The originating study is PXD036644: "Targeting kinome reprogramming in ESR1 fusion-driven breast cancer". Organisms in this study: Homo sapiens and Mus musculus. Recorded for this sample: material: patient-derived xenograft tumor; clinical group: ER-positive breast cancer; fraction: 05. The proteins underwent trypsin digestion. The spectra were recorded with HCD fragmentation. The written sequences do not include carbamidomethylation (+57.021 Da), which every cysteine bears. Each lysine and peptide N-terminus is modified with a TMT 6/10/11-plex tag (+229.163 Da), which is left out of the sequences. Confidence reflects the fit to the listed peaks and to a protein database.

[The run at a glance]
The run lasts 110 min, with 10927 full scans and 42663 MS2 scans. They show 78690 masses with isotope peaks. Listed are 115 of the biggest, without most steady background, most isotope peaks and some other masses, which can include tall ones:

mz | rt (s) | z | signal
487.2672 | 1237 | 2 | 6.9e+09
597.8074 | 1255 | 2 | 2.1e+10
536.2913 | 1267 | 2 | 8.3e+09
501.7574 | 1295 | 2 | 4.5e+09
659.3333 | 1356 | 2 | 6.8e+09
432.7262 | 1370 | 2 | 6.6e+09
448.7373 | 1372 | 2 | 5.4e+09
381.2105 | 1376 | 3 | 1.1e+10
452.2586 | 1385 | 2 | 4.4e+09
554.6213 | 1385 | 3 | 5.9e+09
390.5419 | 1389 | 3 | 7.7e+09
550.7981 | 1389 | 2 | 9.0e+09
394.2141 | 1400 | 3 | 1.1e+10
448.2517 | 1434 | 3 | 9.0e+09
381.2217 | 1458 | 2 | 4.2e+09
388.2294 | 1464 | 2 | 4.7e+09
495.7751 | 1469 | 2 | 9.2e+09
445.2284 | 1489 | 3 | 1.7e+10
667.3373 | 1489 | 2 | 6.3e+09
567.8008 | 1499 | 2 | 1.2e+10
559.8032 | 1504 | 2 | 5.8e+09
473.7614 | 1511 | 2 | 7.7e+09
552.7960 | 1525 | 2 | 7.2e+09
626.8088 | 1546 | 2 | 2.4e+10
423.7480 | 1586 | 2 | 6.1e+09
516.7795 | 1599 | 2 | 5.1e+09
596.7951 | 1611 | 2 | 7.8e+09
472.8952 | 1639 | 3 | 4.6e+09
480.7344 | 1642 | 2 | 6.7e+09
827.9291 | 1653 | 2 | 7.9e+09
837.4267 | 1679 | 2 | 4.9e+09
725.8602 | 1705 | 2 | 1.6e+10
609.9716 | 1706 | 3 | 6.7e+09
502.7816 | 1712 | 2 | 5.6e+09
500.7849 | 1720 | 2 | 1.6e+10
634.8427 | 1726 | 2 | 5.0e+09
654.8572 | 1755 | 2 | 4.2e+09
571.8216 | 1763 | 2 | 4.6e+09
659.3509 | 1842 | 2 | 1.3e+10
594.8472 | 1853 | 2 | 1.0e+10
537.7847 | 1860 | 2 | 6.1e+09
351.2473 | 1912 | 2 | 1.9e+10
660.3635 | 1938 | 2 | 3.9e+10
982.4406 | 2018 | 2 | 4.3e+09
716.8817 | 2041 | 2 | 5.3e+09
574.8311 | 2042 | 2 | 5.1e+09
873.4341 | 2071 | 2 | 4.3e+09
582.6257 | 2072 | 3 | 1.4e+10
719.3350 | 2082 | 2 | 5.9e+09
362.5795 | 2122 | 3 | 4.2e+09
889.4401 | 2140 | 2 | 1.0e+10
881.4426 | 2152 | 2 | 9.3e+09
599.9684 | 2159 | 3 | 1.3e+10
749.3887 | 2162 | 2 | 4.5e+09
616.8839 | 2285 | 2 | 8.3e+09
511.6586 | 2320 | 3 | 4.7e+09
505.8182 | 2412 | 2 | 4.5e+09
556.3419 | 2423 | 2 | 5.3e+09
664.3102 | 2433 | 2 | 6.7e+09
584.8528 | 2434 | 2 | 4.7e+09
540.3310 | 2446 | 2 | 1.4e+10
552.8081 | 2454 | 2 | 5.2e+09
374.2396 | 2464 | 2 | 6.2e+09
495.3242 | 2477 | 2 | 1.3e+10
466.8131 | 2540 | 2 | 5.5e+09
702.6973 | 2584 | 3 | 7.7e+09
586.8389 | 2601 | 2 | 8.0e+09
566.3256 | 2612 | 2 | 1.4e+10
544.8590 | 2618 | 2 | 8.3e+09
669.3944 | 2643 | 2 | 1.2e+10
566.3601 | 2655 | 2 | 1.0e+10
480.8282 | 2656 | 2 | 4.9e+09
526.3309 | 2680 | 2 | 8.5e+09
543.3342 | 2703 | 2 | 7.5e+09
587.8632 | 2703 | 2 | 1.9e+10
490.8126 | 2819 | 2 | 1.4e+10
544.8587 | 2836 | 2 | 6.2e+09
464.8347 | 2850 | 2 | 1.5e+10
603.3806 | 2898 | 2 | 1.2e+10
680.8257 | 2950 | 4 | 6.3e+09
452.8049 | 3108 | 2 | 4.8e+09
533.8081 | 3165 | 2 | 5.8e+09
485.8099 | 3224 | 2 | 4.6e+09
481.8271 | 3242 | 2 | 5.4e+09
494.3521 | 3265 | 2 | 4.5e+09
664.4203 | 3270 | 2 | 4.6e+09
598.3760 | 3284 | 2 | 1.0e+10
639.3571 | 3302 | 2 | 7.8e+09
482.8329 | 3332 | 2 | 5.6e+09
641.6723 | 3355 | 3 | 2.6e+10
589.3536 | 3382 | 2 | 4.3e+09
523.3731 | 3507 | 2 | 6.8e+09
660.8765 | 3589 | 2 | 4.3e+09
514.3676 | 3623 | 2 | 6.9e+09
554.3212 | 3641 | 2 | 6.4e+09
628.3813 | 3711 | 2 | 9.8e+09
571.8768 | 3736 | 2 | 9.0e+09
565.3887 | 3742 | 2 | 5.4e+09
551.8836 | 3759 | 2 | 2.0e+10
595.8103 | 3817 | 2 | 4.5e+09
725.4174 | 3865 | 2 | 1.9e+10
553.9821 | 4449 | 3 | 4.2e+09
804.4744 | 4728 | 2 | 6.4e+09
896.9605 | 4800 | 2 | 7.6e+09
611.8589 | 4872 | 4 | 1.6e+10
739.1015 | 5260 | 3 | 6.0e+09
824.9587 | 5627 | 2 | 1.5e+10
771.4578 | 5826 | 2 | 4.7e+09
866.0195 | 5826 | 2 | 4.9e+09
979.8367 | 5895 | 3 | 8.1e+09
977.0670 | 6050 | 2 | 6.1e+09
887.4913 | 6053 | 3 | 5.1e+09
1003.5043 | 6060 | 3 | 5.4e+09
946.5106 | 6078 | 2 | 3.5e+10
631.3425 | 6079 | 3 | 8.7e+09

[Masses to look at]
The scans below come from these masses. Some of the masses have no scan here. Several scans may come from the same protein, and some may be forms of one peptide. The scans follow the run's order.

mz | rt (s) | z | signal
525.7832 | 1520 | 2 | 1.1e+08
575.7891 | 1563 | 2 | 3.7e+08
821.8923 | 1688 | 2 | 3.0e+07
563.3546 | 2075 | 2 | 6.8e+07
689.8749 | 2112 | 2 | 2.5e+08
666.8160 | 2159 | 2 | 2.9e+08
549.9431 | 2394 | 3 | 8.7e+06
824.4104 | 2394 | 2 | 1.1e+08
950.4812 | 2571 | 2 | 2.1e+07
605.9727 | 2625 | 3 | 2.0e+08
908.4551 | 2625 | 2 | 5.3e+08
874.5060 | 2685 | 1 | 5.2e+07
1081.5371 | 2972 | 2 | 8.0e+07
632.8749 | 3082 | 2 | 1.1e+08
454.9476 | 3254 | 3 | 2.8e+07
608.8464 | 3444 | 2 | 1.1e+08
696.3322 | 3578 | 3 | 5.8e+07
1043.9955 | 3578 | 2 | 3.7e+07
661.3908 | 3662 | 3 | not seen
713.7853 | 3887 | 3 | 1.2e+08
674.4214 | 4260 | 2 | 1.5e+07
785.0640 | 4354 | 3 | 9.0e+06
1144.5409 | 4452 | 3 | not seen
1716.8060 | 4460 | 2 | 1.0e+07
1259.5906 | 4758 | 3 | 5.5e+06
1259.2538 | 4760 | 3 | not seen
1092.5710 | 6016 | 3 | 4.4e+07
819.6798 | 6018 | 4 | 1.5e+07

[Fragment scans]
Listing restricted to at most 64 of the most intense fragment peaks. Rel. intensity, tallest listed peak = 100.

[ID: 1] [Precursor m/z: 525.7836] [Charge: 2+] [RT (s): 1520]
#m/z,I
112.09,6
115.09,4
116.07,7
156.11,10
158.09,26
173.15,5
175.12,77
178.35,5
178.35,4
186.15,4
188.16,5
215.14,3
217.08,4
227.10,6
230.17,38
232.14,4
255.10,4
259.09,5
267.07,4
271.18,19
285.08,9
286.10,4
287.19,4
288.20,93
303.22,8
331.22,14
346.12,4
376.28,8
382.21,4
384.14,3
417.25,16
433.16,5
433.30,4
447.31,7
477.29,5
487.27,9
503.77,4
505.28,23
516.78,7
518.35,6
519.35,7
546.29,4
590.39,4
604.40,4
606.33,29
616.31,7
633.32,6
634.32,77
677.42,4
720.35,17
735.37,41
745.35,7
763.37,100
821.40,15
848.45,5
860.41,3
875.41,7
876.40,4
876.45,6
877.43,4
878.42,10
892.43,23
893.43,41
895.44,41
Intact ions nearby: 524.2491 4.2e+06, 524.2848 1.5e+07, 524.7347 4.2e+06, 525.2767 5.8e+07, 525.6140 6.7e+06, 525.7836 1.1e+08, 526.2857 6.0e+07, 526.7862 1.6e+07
Call: TSSEELR
Reliability: 99%
From: SLAIN motif-containing protein 2 (SLAIN2, Q9P270)
Labelled peaks:
R-NH3 immonium	112.09
y1-NH3+	158.09
y1+	175.12
internal-SE	217.08
cleaved tag	230.17
internal-EE	259.09
y2-NH3+	271.18
y2+	288.20
a1+	303.22
b1+	331.22
internal-SEE	346.12
y3+	417.25
internal-SSEE	433.16
a3+	477.29
b3-H2O+	487.27
b3+	505.28
prec-H2O++	516.78
y4+	546.29
a4+	606.33
b4-H2O+	616.31
y5+	633.32
b4+	634.32
y6+	720.35
a5+	735.37
b5-H2O+	745.35
b5+	763.37
a6+	848.45
b6+	876.45

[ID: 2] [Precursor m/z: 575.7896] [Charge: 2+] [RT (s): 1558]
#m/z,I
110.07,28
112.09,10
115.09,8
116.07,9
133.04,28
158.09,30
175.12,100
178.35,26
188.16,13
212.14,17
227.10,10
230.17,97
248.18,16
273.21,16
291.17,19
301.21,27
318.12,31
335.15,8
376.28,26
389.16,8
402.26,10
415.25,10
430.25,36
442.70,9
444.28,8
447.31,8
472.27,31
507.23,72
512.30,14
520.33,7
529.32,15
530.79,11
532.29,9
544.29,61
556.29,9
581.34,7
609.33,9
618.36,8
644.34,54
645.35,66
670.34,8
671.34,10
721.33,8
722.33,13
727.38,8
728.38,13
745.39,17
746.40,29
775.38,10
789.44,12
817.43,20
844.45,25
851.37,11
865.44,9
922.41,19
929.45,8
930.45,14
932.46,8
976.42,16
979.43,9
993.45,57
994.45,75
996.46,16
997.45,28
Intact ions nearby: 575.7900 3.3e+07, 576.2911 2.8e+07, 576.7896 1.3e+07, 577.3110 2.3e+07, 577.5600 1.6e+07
Call: AEVDTACR
Reliability: 99%
From: H-2 class II histocompatibility antigen, A-D beta chain (H2-Ab1, P01921, Mus musculus)
Labelled peaks:
R-NH3 immonium	112.09
C(cam) immonium	133.04
y1-NH3+	158.09
y1+	175.12
cleaved tag	230.17
a1+	273.21
b1+	301.21
y2-NH3+	318.12
y2+	335.15
y3-NH3+	389.16
a2+	402.26
b2+	430.25
y4+	507.23
b3+	529.32
b4+	644.34
y6+	721.33
b5-H2O+	727.38
b5+	745.39

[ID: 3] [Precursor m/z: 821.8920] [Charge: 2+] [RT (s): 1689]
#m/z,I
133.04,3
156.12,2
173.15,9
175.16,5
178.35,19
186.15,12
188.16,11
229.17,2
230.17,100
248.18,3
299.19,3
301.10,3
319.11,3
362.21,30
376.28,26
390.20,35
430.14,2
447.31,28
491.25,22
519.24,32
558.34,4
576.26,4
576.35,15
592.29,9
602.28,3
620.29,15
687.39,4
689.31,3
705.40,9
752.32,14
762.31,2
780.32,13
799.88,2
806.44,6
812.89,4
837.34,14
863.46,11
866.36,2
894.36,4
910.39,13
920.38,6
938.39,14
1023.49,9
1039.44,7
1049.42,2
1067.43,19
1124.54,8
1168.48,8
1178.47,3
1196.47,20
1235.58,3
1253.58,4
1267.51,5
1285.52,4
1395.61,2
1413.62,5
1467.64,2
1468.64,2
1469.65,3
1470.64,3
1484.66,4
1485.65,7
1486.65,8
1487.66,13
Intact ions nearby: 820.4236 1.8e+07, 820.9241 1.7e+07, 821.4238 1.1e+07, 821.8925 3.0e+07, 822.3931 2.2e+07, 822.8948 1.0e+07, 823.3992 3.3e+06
Call: CETCGTEEAK
Reliability: 99%
From: Box C/D snoRNA protein 1 (ZNHIT6, Q9NWK9)
Labelled peaks:
C(cam) immonium	133.04
cleaved tag	230.17
internal-TCG-H2O	301.10
internal-TCG	319.11
a1+	362.21
y1+	376.28
b1+	390.20
y2+	447.31
a2+	491.25
b2+	519.24
y3-H2O+	558.34
y3+	576.35
a3+	592.29
b3-H2O+	602.28
b3+	620.29
y4-H2O+	687.39
y4+	705.40
a4+	752.32
b4-H2O+	762.31
b4+	780.32
y5+	806.44
prec-H2O++	812.89
b5+	837.34
y6+	863.46
a6+	910.39
b6-H2O+	920.38
b6+	938.39
y7+	1023.49
a7+	1039.44
b7-H2O+	1049.42
b7+	1067.43
y8+	1124.54
a8+	1168.48
b8-H2O+	1178.47
b8+	1196.47
y9-H2O+	1235.58
y9+	1253.58
b9+	1267.51

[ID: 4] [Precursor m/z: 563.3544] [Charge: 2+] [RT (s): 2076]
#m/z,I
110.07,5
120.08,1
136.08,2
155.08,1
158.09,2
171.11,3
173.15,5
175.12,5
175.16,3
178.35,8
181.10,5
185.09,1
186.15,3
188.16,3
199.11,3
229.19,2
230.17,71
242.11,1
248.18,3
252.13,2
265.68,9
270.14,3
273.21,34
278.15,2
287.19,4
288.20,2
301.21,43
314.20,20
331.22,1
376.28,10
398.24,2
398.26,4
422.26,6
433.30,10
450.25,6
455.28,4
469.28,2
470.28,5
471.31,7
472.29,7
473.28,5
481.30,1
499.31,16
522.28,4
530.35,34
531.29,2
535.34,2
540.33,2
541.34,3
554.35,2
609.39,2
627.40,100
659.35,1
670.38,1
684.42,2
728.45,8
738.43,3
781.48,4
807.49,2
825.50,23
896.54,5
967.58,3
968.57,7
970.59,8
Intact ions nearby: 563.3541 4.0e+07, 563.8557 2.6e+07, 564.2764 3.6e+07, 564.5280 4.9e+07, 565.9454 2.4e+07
Call: APTPPGK
Reliability: 99%
From: Treacle protein (TCOF1, Q13428) (or a close relative)
Labelled peaks:
internal-PG	155.08
internal-PT-CO	171.11
internal-PT-H2O	181.10
internal-PT	199.11
cleaved tag	230.17
internal-PPG	252.13
a1+	273.21
b1+	301.21
y4++	314.20
y1+	376.28
b2+	398.26
y2+	433.30
a3+	471.31
b3-H2O+	481.30
b3+	499.31
y3+	530.35
prec-H2O++	554.35
y4-H2O+	609.39
y4+	627.40
y5+	728.45
y6-H2O+	807.49
y6+	825.50

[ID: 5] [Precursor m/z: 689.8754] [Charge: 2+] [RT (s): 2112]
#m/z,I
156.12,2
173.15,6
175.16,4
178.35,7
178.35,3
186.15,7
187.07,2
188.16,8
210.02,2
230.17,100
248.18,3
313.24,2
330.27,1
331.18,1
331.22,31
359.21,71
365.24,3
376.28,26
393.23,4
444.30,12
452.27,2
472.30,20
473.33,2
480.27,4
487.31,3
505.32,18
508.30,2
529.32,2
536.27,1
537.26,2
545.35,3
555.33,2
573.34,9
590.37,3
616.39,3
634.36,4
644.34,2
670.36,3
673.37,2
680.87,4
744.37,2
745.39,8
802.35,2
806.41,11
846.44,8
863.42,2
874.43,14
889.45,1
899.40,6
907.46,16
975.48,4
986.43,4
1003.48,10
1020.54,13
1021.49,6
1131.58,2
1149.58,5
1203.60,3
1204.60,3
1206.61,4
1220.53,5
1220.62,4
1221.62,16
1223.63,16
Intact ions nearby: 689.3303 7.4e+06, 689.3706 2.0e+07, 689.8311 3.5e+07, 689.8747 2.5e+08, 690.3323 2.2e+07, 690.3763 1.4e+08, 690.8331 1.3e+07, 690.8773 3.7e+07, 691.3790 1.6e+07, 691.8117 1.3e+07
Call: EITDGEEK
Reliability: 85%
Close rivals: anything else (prob. 15%)
From: Protein canopy homolog 4 (CNPY4, Q8N129)
Labelled peaks:
internal-GE	187.07
cleaved tag	230.17
a1+	331.22
b1+	359.21
y1+	376.28
a2+	444.30
b2+	472.30
y2-H2O+	487.31
y2+	505.32
a3+	545.35
b3-H2O+	555.33
b3+	573.34
y3+	634.36
b4-H2O+	670.36
y4-H2O+	673.37
prec-H2O++	680.87
b5+	745.39
y5+	806.41
a6+	846.44
b6+	874.43
y6-H2O+	889.45
y6+	907.46
a7+	975.48
b7+	1003.48
y7+	1020.54

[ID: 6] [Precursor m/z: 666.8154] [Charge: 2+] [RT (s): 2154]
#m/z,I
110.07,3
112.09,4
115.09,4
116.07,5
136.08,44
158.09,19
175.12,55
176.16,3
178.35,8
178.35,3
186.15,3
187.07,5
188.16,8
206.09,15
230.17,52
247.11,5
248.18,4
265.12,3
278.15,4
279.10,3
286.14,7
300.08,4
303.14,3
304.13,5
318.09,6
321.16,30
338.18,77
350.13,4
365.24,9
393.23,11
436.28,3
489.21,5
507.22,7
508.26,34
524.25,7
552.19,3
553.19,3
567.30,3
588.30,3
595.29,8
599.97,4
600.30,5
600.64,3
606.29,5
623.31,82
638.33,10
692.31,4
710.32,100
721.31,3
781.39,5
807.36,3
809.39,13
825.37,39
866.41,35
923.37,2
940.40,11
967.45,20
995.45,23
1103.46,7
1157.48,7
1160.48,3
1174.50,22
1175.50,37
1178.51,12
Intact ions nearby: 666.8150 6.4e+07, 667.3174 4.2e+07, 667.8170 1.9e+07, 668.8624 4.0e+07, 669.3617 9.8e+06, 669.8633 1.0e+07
Call: YDSDVGEYR
Reliability: 99%
From: H-2 class II histocompatibility antigen, A-D beta chain (H2-Ab1, P01921, Mus musculus)
Labelled peaks:
R-NH3 immonium	112.09
Y immonium	136.08
y1-NH3+	158.09
y1+	175.12
internal-GE	187.07
cleaved tag	230.17
internal-VGE	286.14
internal-DSD-H2O	300.08
internal-DSD	318.09
y2-NH3+	321.16
y2+	338.18
internal-GEY	350.13
a1+	365.24
b1+	393.23
y4-NH3+	507.22
b2+	508.26
y4+	524.25
a3+	567.30
b3+	595.29
y5-NH3+	606.29
y5+	623.31
b4-H2O+	692.31
b4+	710.32
y6-NH3+	721.31
a5+	781.39
y7-H2O+	807.36
b5+	809.39
y7+	825.37
b6+	866.41
y8-NH3+	923.37
y8+	940.40
a7+	967.45
b7+	995.45

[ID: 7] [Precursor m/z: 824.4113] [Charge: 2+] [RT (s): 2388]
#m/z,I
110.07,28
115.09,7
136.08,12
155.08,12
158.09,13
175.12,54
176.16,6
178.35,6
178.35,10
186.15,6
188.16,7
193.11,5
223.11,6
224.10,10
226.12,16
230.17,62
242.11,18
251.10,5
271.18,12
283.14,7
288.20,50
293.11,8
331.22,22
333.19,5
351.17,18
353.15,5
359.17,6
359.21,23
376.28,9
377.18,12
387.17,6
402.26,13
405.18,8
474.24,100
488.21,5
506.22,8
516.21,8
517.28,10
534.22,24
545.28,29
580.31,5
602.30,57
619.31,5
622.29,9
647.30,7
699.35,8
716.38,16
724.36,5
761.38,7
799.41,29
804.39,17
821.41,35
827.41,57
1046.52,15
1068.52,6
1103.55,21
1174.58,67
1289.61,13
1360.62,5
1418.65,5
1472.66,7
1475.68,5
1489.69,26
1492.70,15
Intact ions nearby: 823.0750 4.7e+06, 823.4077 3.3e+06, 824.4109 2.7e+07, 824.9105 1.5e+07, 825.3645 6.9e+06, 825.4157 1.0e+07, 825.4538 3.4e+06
Call: EDAGPQPGSYEIR
Reliability: 99%
From: Heme-binding protein 2 (HEBP2, Q9Y5Z4)
Labelled peaks:
Y immonium	136.08
internal-GP	155.08
y1-NH3+	158.09
y1+	175.12
internal-SY-CO	223.11
internal-PGS-H2O	224.10
internal-PQ	226.12
cleaved tag	230.17
internal-PGS	242.11
internal-SY	251.10
y2-NH3+	271.18
internal-GPQ	283.14
y2+	288.20
internal-YE	293.11
a1+	331.22
b1+	359.21
internal-PGSY	405.18
b2+	474.24
a3+	517.28
internal-PGSYE	534.22
b3+	545.28
y4+	580.31
b4+	602.30
internal-PGSYEI	647.30
b5+	699.35
y6+	724.36
a6+	799.41
y7-NH3+	804.39
y7+	821.41
b6+	827.41
y9+	1046.52
b9+	1068.52
y10+	1103.55
y11+	1174.58
y12+	1289.61
b11+	1360.62

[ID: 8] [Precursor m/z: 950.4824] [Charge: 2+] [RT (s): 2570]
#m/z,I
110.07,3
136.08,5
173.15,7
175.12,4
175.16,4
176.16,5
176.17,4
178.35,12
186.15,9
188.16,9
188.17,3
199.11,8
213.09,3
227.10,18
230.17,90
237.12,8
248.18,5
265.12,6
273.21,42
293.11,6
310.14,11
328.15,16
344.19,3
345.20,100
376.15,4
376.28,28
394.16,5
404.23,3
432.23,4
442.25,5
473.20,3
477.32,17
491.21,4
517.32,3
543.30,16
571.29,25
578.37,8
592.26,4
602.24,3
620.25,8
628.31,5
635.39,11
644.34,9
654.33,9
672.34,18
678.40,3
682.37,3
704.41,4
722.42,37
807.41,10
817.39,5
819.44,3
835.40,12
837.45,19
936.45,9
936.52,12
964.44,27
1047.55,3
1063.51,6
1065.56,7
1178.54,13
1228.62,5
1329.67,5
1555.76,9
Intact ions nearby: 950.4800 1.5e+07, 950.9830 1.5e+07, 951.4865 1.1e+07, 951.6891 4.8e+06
Call: DPETYEVDSGTTK
Reliability: 99%
From: DNA-directed RNA polymerase I subunit RPA43 (POLR1F, Q3B726)
Labelled peaks:
Y immonium	136.08
internal-PE-CO	199.11
internal-PE	227.10
cleaved tag	230.17
internal-TY-CO	237.12
internal-TY	265.12
internal-YE	293.11
internal-PET-H2O	310.14
internal-PET	328.15
b1+	345.20
internal-ETY-H2O	376.15
y1+	376.28
internal-ETY	394.16
b2+	442.25
y2+	477.32
internal-PETY	491.21
a3+	543.30
b3+	571.29
y3+	578.37
internal-PETYE	620.25
y4+	635.39
a4+	644.34
b4-H2O+	654.33
b4+	672.34
y5-H2O+	704.41
y5+	722.42
a5+	807.41
b5-H2O+	817.39
y6-H2O+	819.44
b5+	835.40
y6+	837.45
a6+	936.45
y7+	936.52
b6+	964.44
y8-H2O+	1047.55
b7+	1063.51
y8+	1065.56
b8+	1178.54
y9+	1228.62
y10+	1329.67
y12+	1555.76

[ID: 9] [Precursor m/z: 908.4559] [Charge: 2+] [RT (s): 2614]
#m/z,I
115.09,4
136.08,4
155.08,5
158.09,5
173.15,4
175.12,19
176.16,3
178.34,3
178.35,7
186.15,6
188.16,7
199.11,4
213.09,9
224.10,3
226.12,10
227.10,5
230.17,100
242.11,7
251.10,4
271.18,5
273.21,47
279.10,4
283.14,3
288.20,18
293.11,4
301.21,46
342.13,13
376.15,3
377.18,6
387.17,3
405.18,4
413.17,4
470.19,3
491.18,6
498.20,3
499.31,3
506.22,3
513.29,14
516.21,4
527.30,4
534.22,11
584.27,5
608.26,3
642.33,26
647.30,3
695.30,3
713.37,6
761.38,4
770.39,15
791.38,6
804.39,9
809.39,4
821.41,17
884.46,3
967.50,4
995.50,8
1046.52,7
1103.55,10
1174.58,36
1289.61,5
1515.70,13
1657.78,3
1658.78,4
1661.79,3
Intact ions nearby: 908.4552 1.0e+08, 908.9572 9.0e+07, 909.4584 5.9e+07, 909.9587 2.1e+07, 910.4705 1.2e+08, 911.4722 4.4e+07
Against scan 7, this peptide measures about 168.09 Da heavier. Recurring here: that scan's y1+, y2+, y7+, y9+, y10+, y11+ and y12+. Shifted by that mass: that scan's b1+ to 527.30 (b3+ here), b2+ to 642.33 (b4+ here), b3+ to 713.37 (b5+ here), b4+ to 770.39 (b6+ here), b6+ to 995.50 (b8+ here).
Call: APEDAGPQPGSYEIR
Reliability: 99%
From: Heme-binding protein 2 (HEBP2, Q9Y5Z4)
Labelled peaks:
Y immonium	136.08
internal-GP	155.08
y1-NH3+	158.09
y1+	175.12
internal-PE-CO	199.11
internal-PGS-H2O	224.10
internal-PQ	226.12
internal-PE	227.10
cleaved tag	230.17
internal-PGS	242.11
internal-SY	251.10
y2-NH3+	271.18
a1+	273.21
internal-GPQ	283.14
y2+	288.20
internal-YE	293.11
b1+	301.21
internal-PED	342.13
internal-PGSY	405.18
internal-PEDA	413.17
internal-PEDAG	470.19
a3+	499.31
b3+	527.30
internal-PGSYE	534.22
b4+	642.33
internal-PGSYEI	647.30
b5+	713.37
b6+	770.39
y7-NH3+	804.39
y7+	821.41
a8+	967.50
b8+	995.50
y9+	1046.52
y10+	1103.55
y11+	1174.58
y12+	1289.61
y14+	1515.70

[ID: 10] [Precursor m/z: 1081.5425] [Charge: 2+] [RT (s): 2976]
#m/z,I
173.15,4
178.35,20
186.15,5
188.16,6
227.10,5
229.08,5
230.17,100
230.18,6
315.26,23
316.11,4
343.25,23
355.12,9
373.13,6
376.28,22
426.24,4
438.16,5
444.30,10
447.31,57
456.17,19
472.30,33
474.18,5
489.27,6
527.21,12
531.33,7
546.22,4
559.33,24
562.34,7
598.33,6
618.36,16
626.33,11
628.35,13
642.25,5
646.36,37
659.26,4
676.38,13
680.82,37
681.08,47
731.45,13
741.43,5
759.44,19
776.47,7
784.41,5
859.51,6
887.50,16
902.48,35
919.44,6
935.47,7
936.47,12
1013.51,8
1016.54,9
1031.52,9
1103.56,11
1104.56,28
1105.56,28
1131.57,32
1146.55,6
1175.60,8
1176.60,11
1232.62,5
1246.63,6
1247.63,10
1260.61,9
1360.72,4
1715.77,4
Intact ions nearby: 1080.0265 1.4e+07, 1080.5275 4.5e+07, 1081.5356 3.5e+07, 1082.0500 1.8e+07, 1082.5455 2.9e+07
Call: IESSLQEDEPENDAK
Reliability: 99%
From: Complex I assembly factor TIMMDC1, mitochondrial (TIMMDC1, Q9NPL8)
Labelled peaks:
internal-EP	227.10
cleaved tag	230.17
a1+	315.26
b1+	343.25
internal-QED-H2O	355.12
internal-QED	373.13
y1+	376.28
a2+	444.30
y2+	447.31
internal-PEND	456.17
b2+	472.30
internal-PENDA	527.21
a3+	531.33
b3+	559.33
y3+	562.34
a4+	618.36
b4-H2O+	628.35
b4+	646.36
y4+	676.38
a5+	731.45
b5-H2O+	741.43
b5+	759.44
a6+	859.51
b6+	887.50
y6+	902.48
y7-H2O+	1013.51
b7+	1016.54
y7+	1031.52
b8+	1131.57
y8+	1146.55
a9+	1232.62
b9+	1260.61
b13+	1715.77

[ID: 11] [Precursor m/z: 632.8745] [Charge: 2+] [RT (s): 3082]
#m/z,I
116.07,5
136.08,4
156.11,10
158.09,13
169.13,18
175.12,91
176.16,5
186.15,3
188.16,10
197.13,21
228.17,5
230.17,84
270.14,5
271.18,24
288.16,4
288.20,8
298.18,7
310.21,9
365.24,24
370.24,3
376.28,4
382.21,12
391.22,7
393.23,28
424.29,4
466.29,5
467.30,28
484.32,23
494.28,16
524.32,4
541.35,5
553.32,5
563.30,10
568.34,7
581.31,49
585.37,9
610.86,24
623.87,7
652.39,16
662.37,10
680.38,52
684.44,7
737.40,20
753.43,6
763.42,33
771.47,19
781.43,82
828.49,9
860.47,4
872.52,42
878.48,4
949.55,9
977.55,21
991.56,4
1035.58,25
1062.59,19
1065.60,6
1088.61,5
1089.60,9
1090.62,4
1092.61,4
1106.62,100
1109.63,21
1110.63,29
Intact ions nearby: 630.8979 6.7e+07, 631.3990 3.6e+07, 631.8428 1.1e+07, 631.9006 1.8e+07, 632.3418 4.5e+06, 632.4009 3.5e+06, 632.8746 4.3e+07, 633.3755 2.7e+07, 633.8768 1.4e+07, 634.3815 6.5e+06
Call: GHNRSPLVR
Reliability: 30%
Close rivals: anything else (prob. 70%)
From: Alpha-N-acetylglucosaminidase (NAGLU, P54802), if the peptide is right
Labelled peaks:
y1-NH3+	158.09
y1+	175.12
cleaved tag	230.17
internal-SPL	298.18
internal-PLV	310.21
y3-NH3+	370.24
b5-H2O++	382.21
b5++	391.22
y4-NH3+	467.30
y4+	484.32
prec-H2O++	623.87
a5+	753.43
b5-H2O+	763.42
b5+	781.43
b6-H2O+	860.47
b6+	878.48
b7+	991.56
b8+	1090.62

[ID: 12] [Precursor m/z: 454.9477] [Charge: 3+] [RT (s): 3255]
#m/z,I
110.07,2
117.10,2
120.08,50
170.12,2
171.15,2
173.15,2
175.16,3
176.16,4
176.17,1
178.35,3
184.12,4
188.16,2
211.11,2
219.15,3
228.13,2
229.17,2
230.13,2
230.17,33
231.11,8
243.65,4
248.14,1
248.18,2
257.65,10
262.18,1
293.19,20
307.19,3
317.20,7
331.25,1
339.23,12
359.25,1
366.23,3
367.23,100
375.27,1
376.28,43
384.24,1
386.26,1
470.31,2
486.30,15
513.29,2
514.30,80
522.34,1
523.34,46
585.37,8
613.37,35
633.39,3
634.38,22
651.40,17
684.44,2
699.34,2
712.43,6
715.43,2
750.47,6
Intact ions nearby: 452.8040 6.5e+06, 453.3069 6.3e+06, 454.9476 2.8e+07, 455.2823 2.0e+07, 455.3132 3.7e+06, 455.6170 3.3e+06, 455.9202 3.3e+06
Call: HFVVQFK
Reliability: 99%
From: H-2 class II histocompatibility antigen, A-D beta chain (H2-Ab1, P01921, Mus musculus)
Labelled peaks:
H immonium	110.07
F immonium	120.08
b1++	184.12
internal-VQ	228.13
cleaved tag	230.17
b2++	257.65
y2++	262.18
b3++	307.19
a1+	339.23
y1-NH3+	359.25
b1+	367.23
y1+	376.28
a2+	486.30
b2+	514.30
y2+	523.34
a3+	585.37
b3+	613.37
y3-H2O+	633.39
y3-NH3+	634.38
y3+	651.40
a4+	684.44
b4+	712.43
y4+	750.47

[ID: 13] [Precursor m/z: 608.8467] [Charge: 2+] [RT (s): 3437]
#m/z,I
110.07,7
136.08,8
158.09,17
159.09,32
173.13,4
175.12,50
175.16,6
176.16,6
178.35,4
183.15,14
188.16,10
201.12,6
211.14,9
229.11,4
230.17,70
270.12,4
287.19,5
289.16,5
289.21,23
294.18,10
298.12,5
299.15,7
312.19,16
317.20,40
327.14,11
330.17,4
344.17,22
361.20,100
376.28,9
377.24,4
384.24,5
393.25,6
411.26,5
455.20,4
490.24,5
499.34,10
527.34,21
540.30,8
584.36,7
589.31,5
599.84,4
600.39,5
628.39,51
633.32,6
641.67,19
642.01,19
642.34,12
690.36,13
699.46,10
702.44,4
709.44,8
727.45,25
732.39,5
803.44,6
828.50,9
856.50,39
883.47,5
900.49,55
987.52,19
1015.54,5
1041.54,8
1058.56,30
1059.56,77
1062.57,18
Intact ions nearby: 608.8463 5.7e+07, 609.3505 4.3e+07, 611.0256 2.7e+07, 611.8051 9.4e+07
Call: SPITVEWR
Reliability: 90%
Close rivals: SPLTVEWR (prob. 5%)
From: H-2 class II histocompatibility antigen, A-D beta chain (H2-Ab1, P01921, Mus musculus) (or a close relative)
Labelled peaks, taking the likeliest candidate:
y1-NH3+	158.09
W immonium	159.09
internal-TV-CO	173.13
y1+	175.12
internal-PI-CO	183.15
internal-TV	201.12
internal-PI	211.14
cleaved tag	230.17
a1+	289.21
internal-PIT-H2O	294.18
internal-PIT	312.19
b1+	317.20
internal-TVE	330.17
y2-NH3+	344.17
y2+	361.20
internal-PITV	411.26
y3+	490.24
a3+	499.34
b3+	527.34
internal-PITVE	540.30
y4+	589.31
prec-H2O++	599.84
a4+	600.39
b4+	628.39
y5+	690.36
a5+	699.46
b5-H2O+	709.44
b5+	727.45
y6+	803.44
a6+	828.50
b6+	856.50
y7-NH3+	883.47
y7+	900.49

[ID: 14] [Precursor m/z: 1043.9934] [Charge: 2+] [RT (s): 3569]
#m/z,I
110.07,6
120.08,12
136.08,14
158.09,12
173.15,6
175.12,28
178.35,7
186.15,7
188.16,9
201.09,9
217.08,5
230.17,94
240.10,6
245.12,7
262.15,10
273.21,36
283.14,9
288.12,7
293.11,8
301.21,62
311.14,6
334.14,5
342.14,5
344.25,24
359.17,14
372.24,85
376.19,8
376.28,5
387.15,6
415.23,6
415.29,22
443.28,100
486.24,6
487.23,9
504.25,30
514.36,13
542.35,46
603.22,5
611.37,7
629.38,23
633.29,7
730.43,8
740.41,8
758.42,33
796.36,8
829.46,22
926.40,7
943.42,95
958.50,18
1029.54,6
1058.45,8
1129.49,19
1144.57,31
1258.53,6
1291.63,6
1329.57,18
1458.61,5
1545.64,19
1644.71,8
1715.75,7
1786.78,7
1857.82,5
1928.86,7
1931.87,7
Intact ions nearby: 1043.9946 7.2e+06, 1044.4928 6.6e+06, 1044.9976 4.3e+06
Call: AAAVSEAEADFYEQNSR
Reliability: 99%
From: Alpha-N-acetylglucosaminidase (NAGLU, P54802)
Labelled peaks:
F immonium	120.08
Y immonium	136.08
y1-NH3+	158.09
y1+	175.12
internal-EA	201.09
internal-SE	217.08
cleaved tag	230.17
y2-NH3+	245.12
y2+	262.15
a1+	273.21
internal-FY-CO	283.14
internal-SEA	288.12
internal-YE	293.11
b1+	301.21
internal-FY	311.14
internal-ADF	334.14
a2+	344.25
y3-NH3+	359.17
b2+	372.24
y3+	376.19
internal-AEAD	387.15
a3+	415.29
b3+	443.28
y4-H2O+	486.24
y4-NH3+	487.23
y4+	504.25
a4+	514.36
b4+	542.35
b5-H2O+	611.37
b5+	629.38
y5+	633.29
a6+	730.43
b6-H2O+	740.41
b6+	758.42
y6+	796.36
b7+	829.46
y7-NH3+	926.40
y7+	943.42
b8+	958.50
b9+	1029.54
y8+	1058.45
y9+	1129.49
b10+	1144.57
y10+	1258.53
b11+	1291.63
y11+	1329.57
y12+	1458.61
y13+	1545.64
y14+	1644.71
y15+	1715.75
y16+	1786.78

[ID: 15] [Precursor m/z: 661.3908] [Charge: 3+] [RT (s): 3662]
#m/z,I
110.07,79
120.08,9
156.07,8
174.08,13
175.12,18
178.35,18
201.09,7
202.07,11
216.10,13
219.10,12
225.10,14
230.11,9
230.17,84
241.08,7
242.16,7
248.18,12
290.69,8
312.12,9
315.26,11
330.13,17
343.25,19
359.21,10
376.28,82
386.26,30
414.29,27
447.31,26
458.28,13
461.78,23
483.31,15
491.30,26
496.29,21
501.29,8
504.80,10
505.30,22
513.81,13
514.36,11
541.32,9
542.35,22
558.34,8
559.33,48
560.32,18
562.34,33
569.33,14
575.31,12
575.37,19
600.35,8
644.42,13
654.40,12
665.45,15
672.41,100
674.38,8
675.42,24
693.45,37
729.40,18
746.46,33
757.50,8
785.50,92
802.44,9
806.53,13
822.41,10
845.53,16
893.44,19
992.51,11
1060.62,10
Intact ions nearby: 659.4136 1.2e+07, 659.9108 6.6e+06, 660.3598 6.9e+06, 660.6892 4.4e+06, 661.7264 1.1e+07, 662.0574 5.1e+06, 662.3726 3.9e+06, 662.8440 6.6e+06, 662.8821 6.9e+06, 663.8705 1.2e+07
Call: EVTLIHSQVALADK
Reliability: 99%
From: Ferroptosis suppressor protein 1 (AIFM2, Q9BRQ8)
Labelled peaks:
H immonium	110.07
internal-SQ	216.10
internal-HS	225.10
cleaved tag	230.17
b1+	359.21
y1+	376.28
b2+	458.28
b6++	461.78
y2+	491.30
b7-H2O++	496.29
b7++	505.30
b3-H2O+	541.32
b3+	559.33
b8-H2O++	560.32
y3+	562.34
b8++	569.33
a4+	644.42
b4-H2O+	654.40
b4+	672.41
y4+	675.42
y5+	746.46
a5+	757.50
b5+	785.50
y6+	845.53
y8+	1060.62

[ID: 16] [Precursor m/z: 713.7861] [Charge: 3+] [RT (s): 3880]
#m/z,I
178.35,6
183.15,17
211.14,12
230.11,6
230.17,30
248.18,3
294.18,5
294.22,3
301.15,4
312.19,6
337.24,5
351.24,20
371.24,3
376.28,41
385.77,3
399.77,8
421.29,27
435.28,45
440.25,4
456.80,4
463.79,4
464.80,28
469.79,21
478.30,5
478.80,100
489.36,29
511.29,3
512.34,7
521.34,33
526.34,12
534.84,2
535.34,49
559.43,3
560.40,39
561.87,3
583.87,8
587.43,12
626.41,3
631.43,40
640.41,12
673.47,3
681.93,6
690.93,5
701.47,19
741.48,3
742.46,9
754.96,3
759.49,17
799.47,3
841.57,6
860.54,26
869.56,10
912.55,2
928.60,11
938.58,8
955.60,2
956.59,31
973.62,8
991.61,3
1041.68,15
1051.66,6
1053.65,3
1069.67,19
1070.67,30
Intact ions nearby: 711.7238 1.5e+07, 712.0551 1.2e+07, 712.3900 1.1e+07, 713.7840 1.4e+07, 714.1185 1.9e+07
Call: KNPASLPLTQAALK
Reliability: 99%
From: Treacle protein (TCOF1, Q13428)
Labelled peaks:
internal-LP-CO	183.15
internal-LP	211.14
internal-TQ	230.11
cleaved tag	230.17
internal-PLT-H2O	294.18
b1++	294.22
internal-TQA	301.15
internal-PLT	312.19
b2++	351.24
y1+	376.28
b3++	399.77
b4++	435.28
internal-PLTQ	440.25
b5-H2O++	469.79
b5++	478.80
y2+	489.36
internal-PLTQA	511.29
b6-H2O++	526.34
b6++	535.34
a1+	559.43
y3+	560.40
b7++	583.87
b1+	587.43
y4+	631.43
b8++	640.41
a2+	673.47
b9-H2O++	681.93
b9++	690.93
b2+	701.47
y5-NH3+	742.46
b10++	754.96
y5+	759.49
a4+	841.57
y6+	860.54
b4+	869.56
a5+	928.60
b5-H2O+	938.58
b5+	956.59
y7+	973.62
a6+	1041.68
b6-H2O+	1051.66
y8-NH3+	1053.65
b6+	1069.67
y8+	1070.67

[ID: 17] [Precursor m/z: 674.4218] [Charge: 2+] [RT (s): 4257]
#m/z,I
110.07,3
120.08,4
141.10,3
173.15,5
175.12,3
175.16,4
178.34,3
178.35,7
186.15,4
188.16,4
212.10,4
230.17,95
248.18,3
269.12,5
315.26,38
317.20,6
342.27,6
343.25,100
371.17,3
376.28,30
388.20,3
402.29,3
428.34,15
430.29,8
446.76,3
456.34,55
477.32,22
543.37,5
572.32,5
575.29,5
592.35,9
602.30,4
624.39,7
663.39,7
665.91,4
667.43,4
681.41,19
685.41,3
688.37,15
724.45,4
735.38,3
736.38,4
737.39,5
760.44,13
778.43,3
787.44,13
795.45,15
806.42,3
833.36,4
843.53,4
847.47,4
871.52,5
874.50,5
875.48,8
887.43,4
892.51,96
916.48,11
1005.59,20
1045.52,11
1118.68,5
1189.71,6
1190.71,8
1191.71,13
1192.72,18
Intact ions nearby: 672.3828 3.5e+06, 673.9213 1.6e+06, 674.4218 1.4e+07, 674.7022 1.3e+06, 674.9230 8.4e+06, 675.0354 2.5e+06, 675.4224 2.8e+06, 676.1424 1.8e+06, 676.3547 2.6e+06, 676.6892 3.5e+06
Call: LLPNGFTK
Reliability: 99%
From: Box C/D snoRNA protein 1 (ZNHIT6, Q9NWK9)
Labelled peaks:
F immonium	120.08
internal-PN	212.10
cleaved tag	230.17
internal-PNG	269.12
a1+	315.26
b1+	343.25
y1+	376.28
a2+	428.34
y6++	446.76
b2+	456.34
y2+	477.32
y3+	624.39
prec-NH3++	665.91
b4+	667.43
y4+	681.41
b5+	724.45
y5-NH3+	778.43
y5+	795.45
a6+	843.53
b6+	871.52
y6-H2O+	874.50
y6-NH3+	875.48
y6+	892.51
y7+	1005.59

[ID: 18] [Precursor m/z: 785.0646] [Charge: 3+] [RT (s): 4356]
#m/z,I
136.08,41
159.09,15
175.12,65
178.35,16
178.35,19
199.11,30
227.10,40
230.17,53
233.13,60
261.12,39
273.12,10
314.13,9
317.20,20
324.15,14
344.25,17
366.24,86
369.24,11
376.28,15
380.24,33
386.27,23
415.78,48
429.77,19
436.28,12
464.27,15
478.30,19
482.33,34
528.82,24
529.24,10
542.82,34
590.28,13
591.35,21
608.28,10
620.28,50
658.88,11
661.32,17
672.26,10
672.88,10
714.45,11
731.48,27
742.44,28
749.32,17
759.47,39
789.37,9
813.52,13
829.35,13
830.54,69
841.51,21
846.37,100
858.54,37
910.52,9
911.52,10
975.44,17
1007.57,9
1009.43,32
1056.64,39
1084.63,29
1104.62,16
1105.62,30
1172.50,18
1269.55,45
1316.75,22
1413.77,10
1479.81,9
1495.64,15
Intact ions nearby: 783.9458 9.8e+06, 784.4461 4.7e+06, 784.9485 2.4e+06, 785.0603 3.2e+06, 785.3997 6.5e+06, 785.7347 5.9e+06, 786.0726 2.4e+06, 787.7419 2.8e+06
Call: RLPYVPEPYYPESGWDR
Reliability: 99%
From: Complex I assembly factor TIMMDC1, mitochondrial (TIMMDC1, Q9NPL8)
Labelled peaks:
Y immonium	136.08
W immonium	159.09
y1+	175.12
internal-PE-CO	199.11
internal-PE	227.10
cleaved tag	230.17
internal-PY-CO	233.13
internal-PY	261.12
y2-NH3+	273.12
internal-PES	314.13
internal-PEP	324.15
b4++	380.24
b1+	386.27
b5++	429.77
b6++	478.30
b2-NH3+	482.33
b7++	542.82
b8++	591.35
y5+	620.28
internal-PESGWD	672.26
b9++	672.88
a4+	731.48
b4-NH3+	742.44
y6+	749.32
b4+	759.47
y7-NH3+	829.35
a5+	830.54
b5-NH3+	841.51
y7+	846.37
b5+	858.54
y8+	1009.43
a7+	1056.64
b7+	1084.63
y9+	1172.50
y10+	1269.55
y12+	1495.64
Probably co-isolated: DNMAQEGVILDDVDSSVCR, charge 3, m/z 784.71; its peaks: b3+ 590.28, y5+ 608.28, b4+ 661.32, b5+ 789.37, b7+ 975.44

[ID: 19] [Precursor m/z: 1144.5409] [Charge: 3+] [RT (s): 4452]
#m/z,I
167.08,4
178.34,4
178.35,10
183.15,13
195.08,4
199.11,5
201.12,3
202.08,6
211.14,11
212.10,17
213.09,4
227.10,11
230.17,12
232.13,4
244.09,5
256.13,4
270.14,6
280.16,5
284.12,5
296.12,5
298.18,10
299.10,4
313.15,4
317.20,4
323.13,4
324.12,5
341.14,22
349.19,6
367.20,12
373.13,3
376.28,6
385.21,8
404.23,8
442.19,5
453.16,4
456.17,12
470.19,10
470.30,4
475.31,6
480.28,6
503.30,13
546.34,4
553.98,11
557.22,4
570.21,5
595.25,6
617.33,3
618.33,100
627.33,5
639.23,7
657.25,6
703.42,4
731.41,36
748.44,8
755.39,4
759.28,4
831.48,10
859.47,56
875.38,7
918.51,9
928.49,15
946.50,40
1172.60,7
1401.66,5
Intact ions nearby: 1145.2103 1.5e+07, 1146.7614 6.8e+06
Call: SSVDIQSPEGGDNSVPLSSIEQTPNEESSNV
Reliability: 90%
From: Glycophorin-A (Gypa, P14220, Mus musculus)
Labelled peaks:
internal-PL-CO	183.15
internal-TP	199.11
internal-LS	201.12
internal-NS	202.08
internal-PL	211.14
internal-PN	212.10
internal-PE	227.10
cleaved tag	230.17
y2+	232.13
internal-NE	244.09
internal-PLS-H2O	280.16
internal-PEG	284.12
internal-PLS	298.18
internal-QSP	313.15
b1+	317.20
internal-PNE-H2O	323.13
internal-PNE	341.14
internal-NEE	373.13
internal-PLSS	385.21
b2+	404.23
internal-QSPE	442.19
internal-PEGGD	456.17
internal-PNEE	470.19
a3+	475.31
b3+	503.30
internal-PNEES	557.22
internal-PEGGDN	570.21
b4+	618.33
internal-PLSSIE	627.33
a5+	703.42
b5+	731.41
a6+	831.48
b6+	859.47
y8+	875.38
a7+	918.51
b7-H2O+	928.49
b7+	946.50
b9+	1172.60
b12+	1401.66

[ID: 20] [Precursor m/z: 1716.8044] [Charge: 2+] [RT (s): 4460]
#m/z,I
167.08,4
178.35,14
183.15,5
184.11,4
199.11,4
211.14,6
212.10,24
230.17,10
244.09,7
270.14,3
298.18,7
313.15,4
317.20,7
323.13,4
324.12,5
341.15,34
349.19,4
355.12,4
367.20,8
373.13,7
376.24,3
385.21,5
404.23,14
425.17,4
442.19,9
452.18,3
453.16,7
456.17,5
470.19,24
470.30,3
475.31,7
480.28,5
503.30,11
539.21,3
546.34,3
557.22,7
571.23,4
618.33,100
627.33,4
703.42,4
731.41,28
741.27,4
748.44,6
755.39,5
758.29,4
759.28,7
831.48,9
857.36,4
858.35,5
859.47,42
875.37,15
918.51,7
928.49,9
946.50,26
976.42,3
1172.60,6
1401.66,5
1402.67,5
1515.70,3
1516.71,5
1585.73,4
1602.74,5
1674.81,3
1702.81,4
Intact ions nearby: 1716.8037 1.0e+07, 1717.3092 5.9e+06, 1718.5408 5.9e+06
Call: SSVDIQSPEGGDNSVPLSSIEQTPNEESSNV via the M+1 peak
Reliability: 75%
Close rivals: SSVDIQSPEGGDN[+0.9840]SVPLSSIEQTPNEESSNV (prob. 5%); SSVDIQSPEGGDNSVPLSSIEQ[+0.9840]TPNEESSNV (prob. 5%)
From: Glycophorin-A (Gypa, P14220, Mus musculus)
Labelled peaks, taking the likeliest candidate:
internal-PL-CO	183.15
internal-PN-CO	184.11
internal-TP	199.11
internal-PL	211.14
internal-PN	212.10
cleaved tag	230.17
internal-NE	244.09
internal-PLS	298.18
internal-QSP	313.15
b1+	317.20
internal-PNE-H2O	323.13
internal-PNE	341.15
internal-NEE-H2O	355.12
internal-NEE	373.13
a2+	376.24
internal-PLSS	385.21
b2+	404.23
internal-QSPE	442.19
internal-PEGGD	456.17
internal-PNEE	470.19
a3+	475.31
b3+	503.30
internal-PNEES	557.22
b4+	618.33
internal-PLSSIE	627.33
a5+	703.42
b5+	731.41
a6+	831.48
y8-H2O+	857.36
y8-NH3+	858.35
b6+	859.47
y8+	875.37
a7+	918.51
b7-H2O+	928.49
b7+	946.50
y9+	976.42
b9+	1172.60
b12+	1401.66
b12+ M+1	1402.67
b13+	1515.70
b13+ M+1	1516.71
b14+	1602.74

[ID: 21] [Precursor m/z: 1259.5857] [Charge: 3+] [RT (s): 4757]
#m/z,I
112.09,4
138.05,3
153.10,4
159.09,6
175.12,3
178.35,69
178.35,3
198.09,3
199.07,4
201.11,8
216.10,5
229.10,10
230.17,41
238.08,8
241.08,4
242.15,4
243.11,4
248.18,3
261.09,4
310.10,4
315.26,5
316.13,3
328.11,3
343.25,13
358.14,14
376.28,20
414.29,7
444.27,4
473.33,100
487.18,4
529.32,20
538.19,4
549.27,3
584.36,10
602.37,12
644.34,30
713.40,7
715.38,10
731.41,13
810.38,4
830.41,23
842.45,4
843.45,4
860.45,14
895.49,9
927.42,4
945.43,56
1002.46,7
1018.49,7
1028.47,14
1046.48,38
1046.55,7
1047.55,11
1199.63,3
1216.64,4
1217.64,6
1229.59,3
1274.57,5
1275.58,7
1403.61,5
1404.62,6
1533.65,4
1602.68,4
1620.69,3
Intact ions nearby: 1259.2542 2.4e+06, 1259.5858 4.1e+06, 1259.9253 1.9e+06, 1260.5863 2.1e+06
Call: LADDADDTPMEESALQNTNNAN[+0.9840]GIWEEEPK
Reliability: 40%
Close rivals: LADDADDTPMEESALQNTNN[+0.9840]ANGIWEEEPK (prob. 15%); LADDADDTPMEESALQN[+0.9840]TNNANGIWEEEPK (prob. 10%); LADDADDTPMEESALQNTN[+0.9840]NANGIWEEEPK (prob. 10%); anything else (prob. 25%)
From: DNA-directed RNA polymerase I subunit RPA43 (POLR1F, Q3B726), if the peptide is right
Labelled peaks, taking the likeliest candidate:
W immonium	159.09
internal-NT-H2O	198.09
internal-PM-CO	201.11
internal-NT	216.10
internal-PM	229.10
cleaved tag	230.17
internal-LQ	242.15
internal-QN	243.11
internal-ME	261.09
a1+	315.26
internal-WE	316.13
b1+	343.25
internal-PME	358.14
y1+	376.28
b2+	414.29
y2+	473.33
internal-PMEE	487.18
b3+	529.32
y3-H2O+	584.36
y3+	602.37
b4+	644.34
y4-H2O+	713.40
b5+	715.38
y4+	731.41
b6+	830.41
y5-H2O+	842.45
y5-H2O+ M+1	843.45
y5+	860.45
b7-H2O+	927.42
b7+	945.43
a8+	1018.49
b8-H2O+	1028.47
b8+	1046.48
y8+	1216.64
y8+ M+1	1217.64
b10+	1274.57
b10+ M+1	1275.58
b11+	1403.61
b11+ M+1	1404.62

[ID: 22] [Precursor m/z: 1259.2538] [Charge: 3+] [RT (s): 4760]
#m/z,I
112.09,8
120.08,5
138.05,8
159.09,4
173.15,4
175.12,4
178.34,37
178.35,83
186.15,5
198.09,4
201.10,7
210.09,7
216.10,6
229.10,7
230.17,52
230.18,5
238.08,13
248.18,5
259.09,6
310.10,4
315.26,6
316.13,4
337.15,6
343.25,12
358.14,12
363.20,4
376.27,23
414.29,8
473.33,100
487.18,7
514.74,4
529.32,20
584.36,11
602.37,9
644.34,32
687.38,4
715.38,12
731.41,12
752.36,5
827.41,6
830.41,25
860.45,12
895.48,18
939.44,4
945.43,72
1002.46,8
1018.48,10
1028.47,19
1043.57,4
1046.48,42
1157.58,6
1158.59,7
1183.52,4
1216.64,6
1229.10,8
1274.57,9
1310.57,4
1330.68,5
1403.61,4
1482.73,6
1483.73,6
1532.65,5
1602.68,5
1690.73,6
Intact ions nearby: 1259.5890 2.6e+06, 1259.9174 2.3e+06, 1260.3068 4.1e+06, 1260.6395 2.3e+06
Call: LADDADDTPMEESALQNTNNANGIWEEEPK
Reliability: 99%
From: DNA-directed RNA polymerase I subunit RPA43 (POLR1F, Q3B726)
Labelled peaks:
W immonium	159.09
internal-NT-H2O	198.09
internal-PM-CO	201.10
internal-NT	216.10
internal-PM	229.10
cleaved tag	230.17
internal-EE	259.09
a1+	315.26
internal-WE	316.13
b1+	343.25
internal-PME	358.14
y1+	376.27
b2+	414.29
y2+	473.33
internal-PMEE	487.18
b3+	529.32
y3-H2O+	584.36
y3+	602.37
b4+	644.34
a5+	687.38
b5+	715.38
y4+	731.41
b6+	830.41
y5+	860.45
b7+	945.43
a8+	1018.48
b8-H2O+	1028.47
b8+	1046.48
y8+	1216.64
b10+	1274.57
y9+	1330.68
b11+	1403.61
b12+	1532.65
b14+	1690.73

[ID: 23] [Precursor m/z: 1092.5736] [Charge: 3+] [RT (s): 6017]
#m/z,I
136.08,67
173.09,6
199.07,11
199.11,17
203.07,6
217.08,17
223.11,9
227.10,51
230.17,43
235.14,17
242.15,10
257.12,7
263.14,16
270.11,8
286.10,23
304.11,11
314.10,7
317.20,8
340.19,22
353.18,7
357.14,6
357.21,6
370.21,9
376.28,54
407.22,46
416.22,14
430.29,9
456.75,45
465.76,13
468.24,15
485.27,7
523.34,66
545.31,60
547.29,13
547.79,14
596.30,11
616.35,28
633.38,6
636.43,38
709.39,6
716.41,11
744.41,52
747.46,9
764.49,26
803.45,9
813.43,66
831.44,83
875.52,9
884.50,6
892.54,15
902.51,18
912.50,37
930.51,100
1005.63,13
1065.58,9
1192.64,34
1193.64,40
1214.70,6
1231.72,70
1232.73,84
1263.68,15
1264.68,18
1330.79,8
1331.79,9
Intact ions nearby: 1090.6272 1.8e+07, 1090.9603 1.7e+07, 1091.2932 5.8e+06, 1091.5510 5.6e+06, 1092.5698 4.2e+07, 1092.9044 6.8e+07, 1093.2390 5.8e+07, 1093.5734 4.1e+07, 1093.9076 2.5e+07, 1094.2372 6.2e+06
Call: SLDAQSVYVATDSESYVPELQQLFK
Reliability: 99%
From: GDP-fucose protein O-fucosyltransferase 1 (POFUT1, Q9H488)
Labelled peaks:
Y immonium	136.08
internal-AT	173.09
internal-TD-H2O	199.07
internal-PE-CO	199.11
internal-DS	203.07
internal-TD	217.08
internal-PE	227.10
cleaved tag	230.17
internal-VY-CO	235.14
internal-LQ	242.15
internal-QQ	257.12
internal-VY	263.14
internal-TDS-H2O	286.10
internal-TDS	304.11
b1+	317.20
internal-PEL	340.19
internal-LQQ	370.21
y1+	376.28
b2+	430.29
internal-PELQ	468.24
y2+	523.34
b3+	545.31
internal-PELQQ	596.30
b4+	616.35
y3+	636.43
internal-PELQQL	709.39
a5+	716.41
b5+	744.41
y4-NH3+	747.46
y4+	764.49
a6+	803.45
b6-H2O+	813.43
b6+	831.44
y5-NH3+	875.52
y5+	892.54
a7+	902.51
b7-H2O+	912.50
b7+	930.51
y6+	1005.63
b9+	1192.64
b9+ M+1	1193.64
y8-NH3+	1214.70
y8+	1231.72
y8+ M+1	1232.73
b10+	1263.68
b10+ M+1	1264.68
y9+	1330.79
y9+ M+1	1331.79

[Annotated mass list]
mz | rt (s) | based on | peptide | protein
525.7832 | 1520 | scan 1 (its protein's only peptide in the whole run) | TSSEELR | SLAIN2 (rests on one peptide)
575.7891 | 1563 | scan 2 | AEVDTACR | H2-Ab1
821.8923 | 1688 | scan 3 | CETCGTEEAK | ZNHIT6
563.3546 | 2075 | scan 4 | APTPPGK | TCOF1 (or a close relative)
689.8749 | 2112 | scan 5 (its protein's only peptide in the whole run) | EITDGEEK | CNPY4 (rests on one peptide)
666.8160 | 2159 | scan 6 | YDSDVGEYR | H2-Ab1
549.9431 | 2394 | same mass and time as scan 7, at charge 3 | EDAGPQPGSYEIR | HEBP2
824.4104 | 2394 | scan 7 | EDAGPQPGSYEIR | HEBP2
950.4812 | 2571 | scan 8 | DPETYEVDSGTTK | POLR1F
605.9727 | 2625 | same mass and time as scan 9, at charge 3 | APEDAGPQPGSYEIR | HEBP2
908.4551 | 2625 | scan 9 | APEDAGPQPGSYEIR | HEBP2
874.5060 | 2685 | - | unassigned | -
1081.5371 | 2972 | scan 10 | IESSLQEDEPENDAK | TIMMDC1
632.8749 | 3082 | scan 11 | GHNRSPLVR (only a guess) | NAGLU, if the peptide is right
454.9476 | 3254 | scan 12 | HFVVQFK | H2-Ab1
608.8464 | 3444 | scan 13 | SPITVEWR | H2-Ab1 (or a close relative)
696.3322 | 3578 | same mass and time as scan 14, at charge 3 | AAAVSEAEADFYEQNSR | NAGLU
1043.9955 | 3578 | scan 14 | AAAVSEAEADFYEQNSR | NAGLU
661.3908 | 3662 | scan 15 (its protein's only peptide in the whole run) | EVTLIHSQVALADK | AIFM2 (rests on one peptide)
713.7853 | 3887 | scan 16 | KNPASLPLTQAALK | TCOF1
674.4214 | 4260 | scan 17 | LLPNGFTK | ZNHIT6
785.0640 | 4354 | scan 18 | RLPYVPEPYYPESGWDR | TIMMDC1
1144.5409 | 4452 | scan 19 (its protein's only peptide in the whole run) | SSVDIQSPEGGDNSVPLSSIEQTPNEESSNV | Gypa (rests on one peptide)
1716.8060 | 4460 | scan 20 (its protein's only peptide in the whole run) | SSVDIQSPEGGDNSVPLSSIEQTPNEESSNV via the M+1 peak (uncertain) | Gypa (rests on one peptide)
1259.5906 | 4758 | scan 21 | LADDADDTPMEESALQNTNNAN[+0.9840]GIWEEEPK (only a guess) | POLR1F, if the peptide is right
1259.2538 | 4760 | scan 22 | LADDADDTPMEESALQNTNNANGIWEEEPK | POLR1F
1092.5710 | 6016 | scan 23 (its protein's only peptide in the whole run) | SLDAQSVYVATDSESYVPELQQLFK | POFUT1 (rests on one peptide)
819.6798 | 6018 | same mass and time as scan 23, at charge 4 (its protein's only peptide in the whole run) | SLDAQSVYVATDSESYVPELQQLFK | POFUT1 (rests on one peptide)

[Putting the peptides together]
- Scans 2, 6, 12 and 13: 4 peptides of H-2 class II histocompatibility antigen, A-D beta chain (H2-Ab1, P01921, Mus musculus). These scans cover residues 33-39, 67-75, 100-107 and 210-217 of its 265 residues. 1 of the peptides could also come from a close relative.
- Scans 3 and 17: 2 peptides of Box C/D snoRNA protein 1 (ZNHIT6, Q9NWK9). These scans cover residues 220-229 and 322-329 of its 470 residues.
- Scans 4 and 16: 2 peptides of Treacle protein (TCOF1, Q13428). These scans cover residues 912-918 and 1065-1078 of its 1488 residues. 1 of the peptides could also come from a close relative.
- Scans 7 and 9: 2 peptides of Heme-binding protein 2 (HEBP2, Q9Y5Z4). These scans cover residues 27-41 of its 205 residues.
- Scans 8 and 22: 2 peptides of DNA-directed RNA polymerase I subunit RPA43 (POLR1F, Q3B726). These scans cover residues 234-276 of its 338 residues. Scan 21 may belong here too.
- Scans 10 and 18: 2 peptides of Complex I assembly factor TIMMDC1, mitochondrial (TIMMDC1, Q9NPL8). These scans cover residues 41-57 and 250-264 of its 285 residues.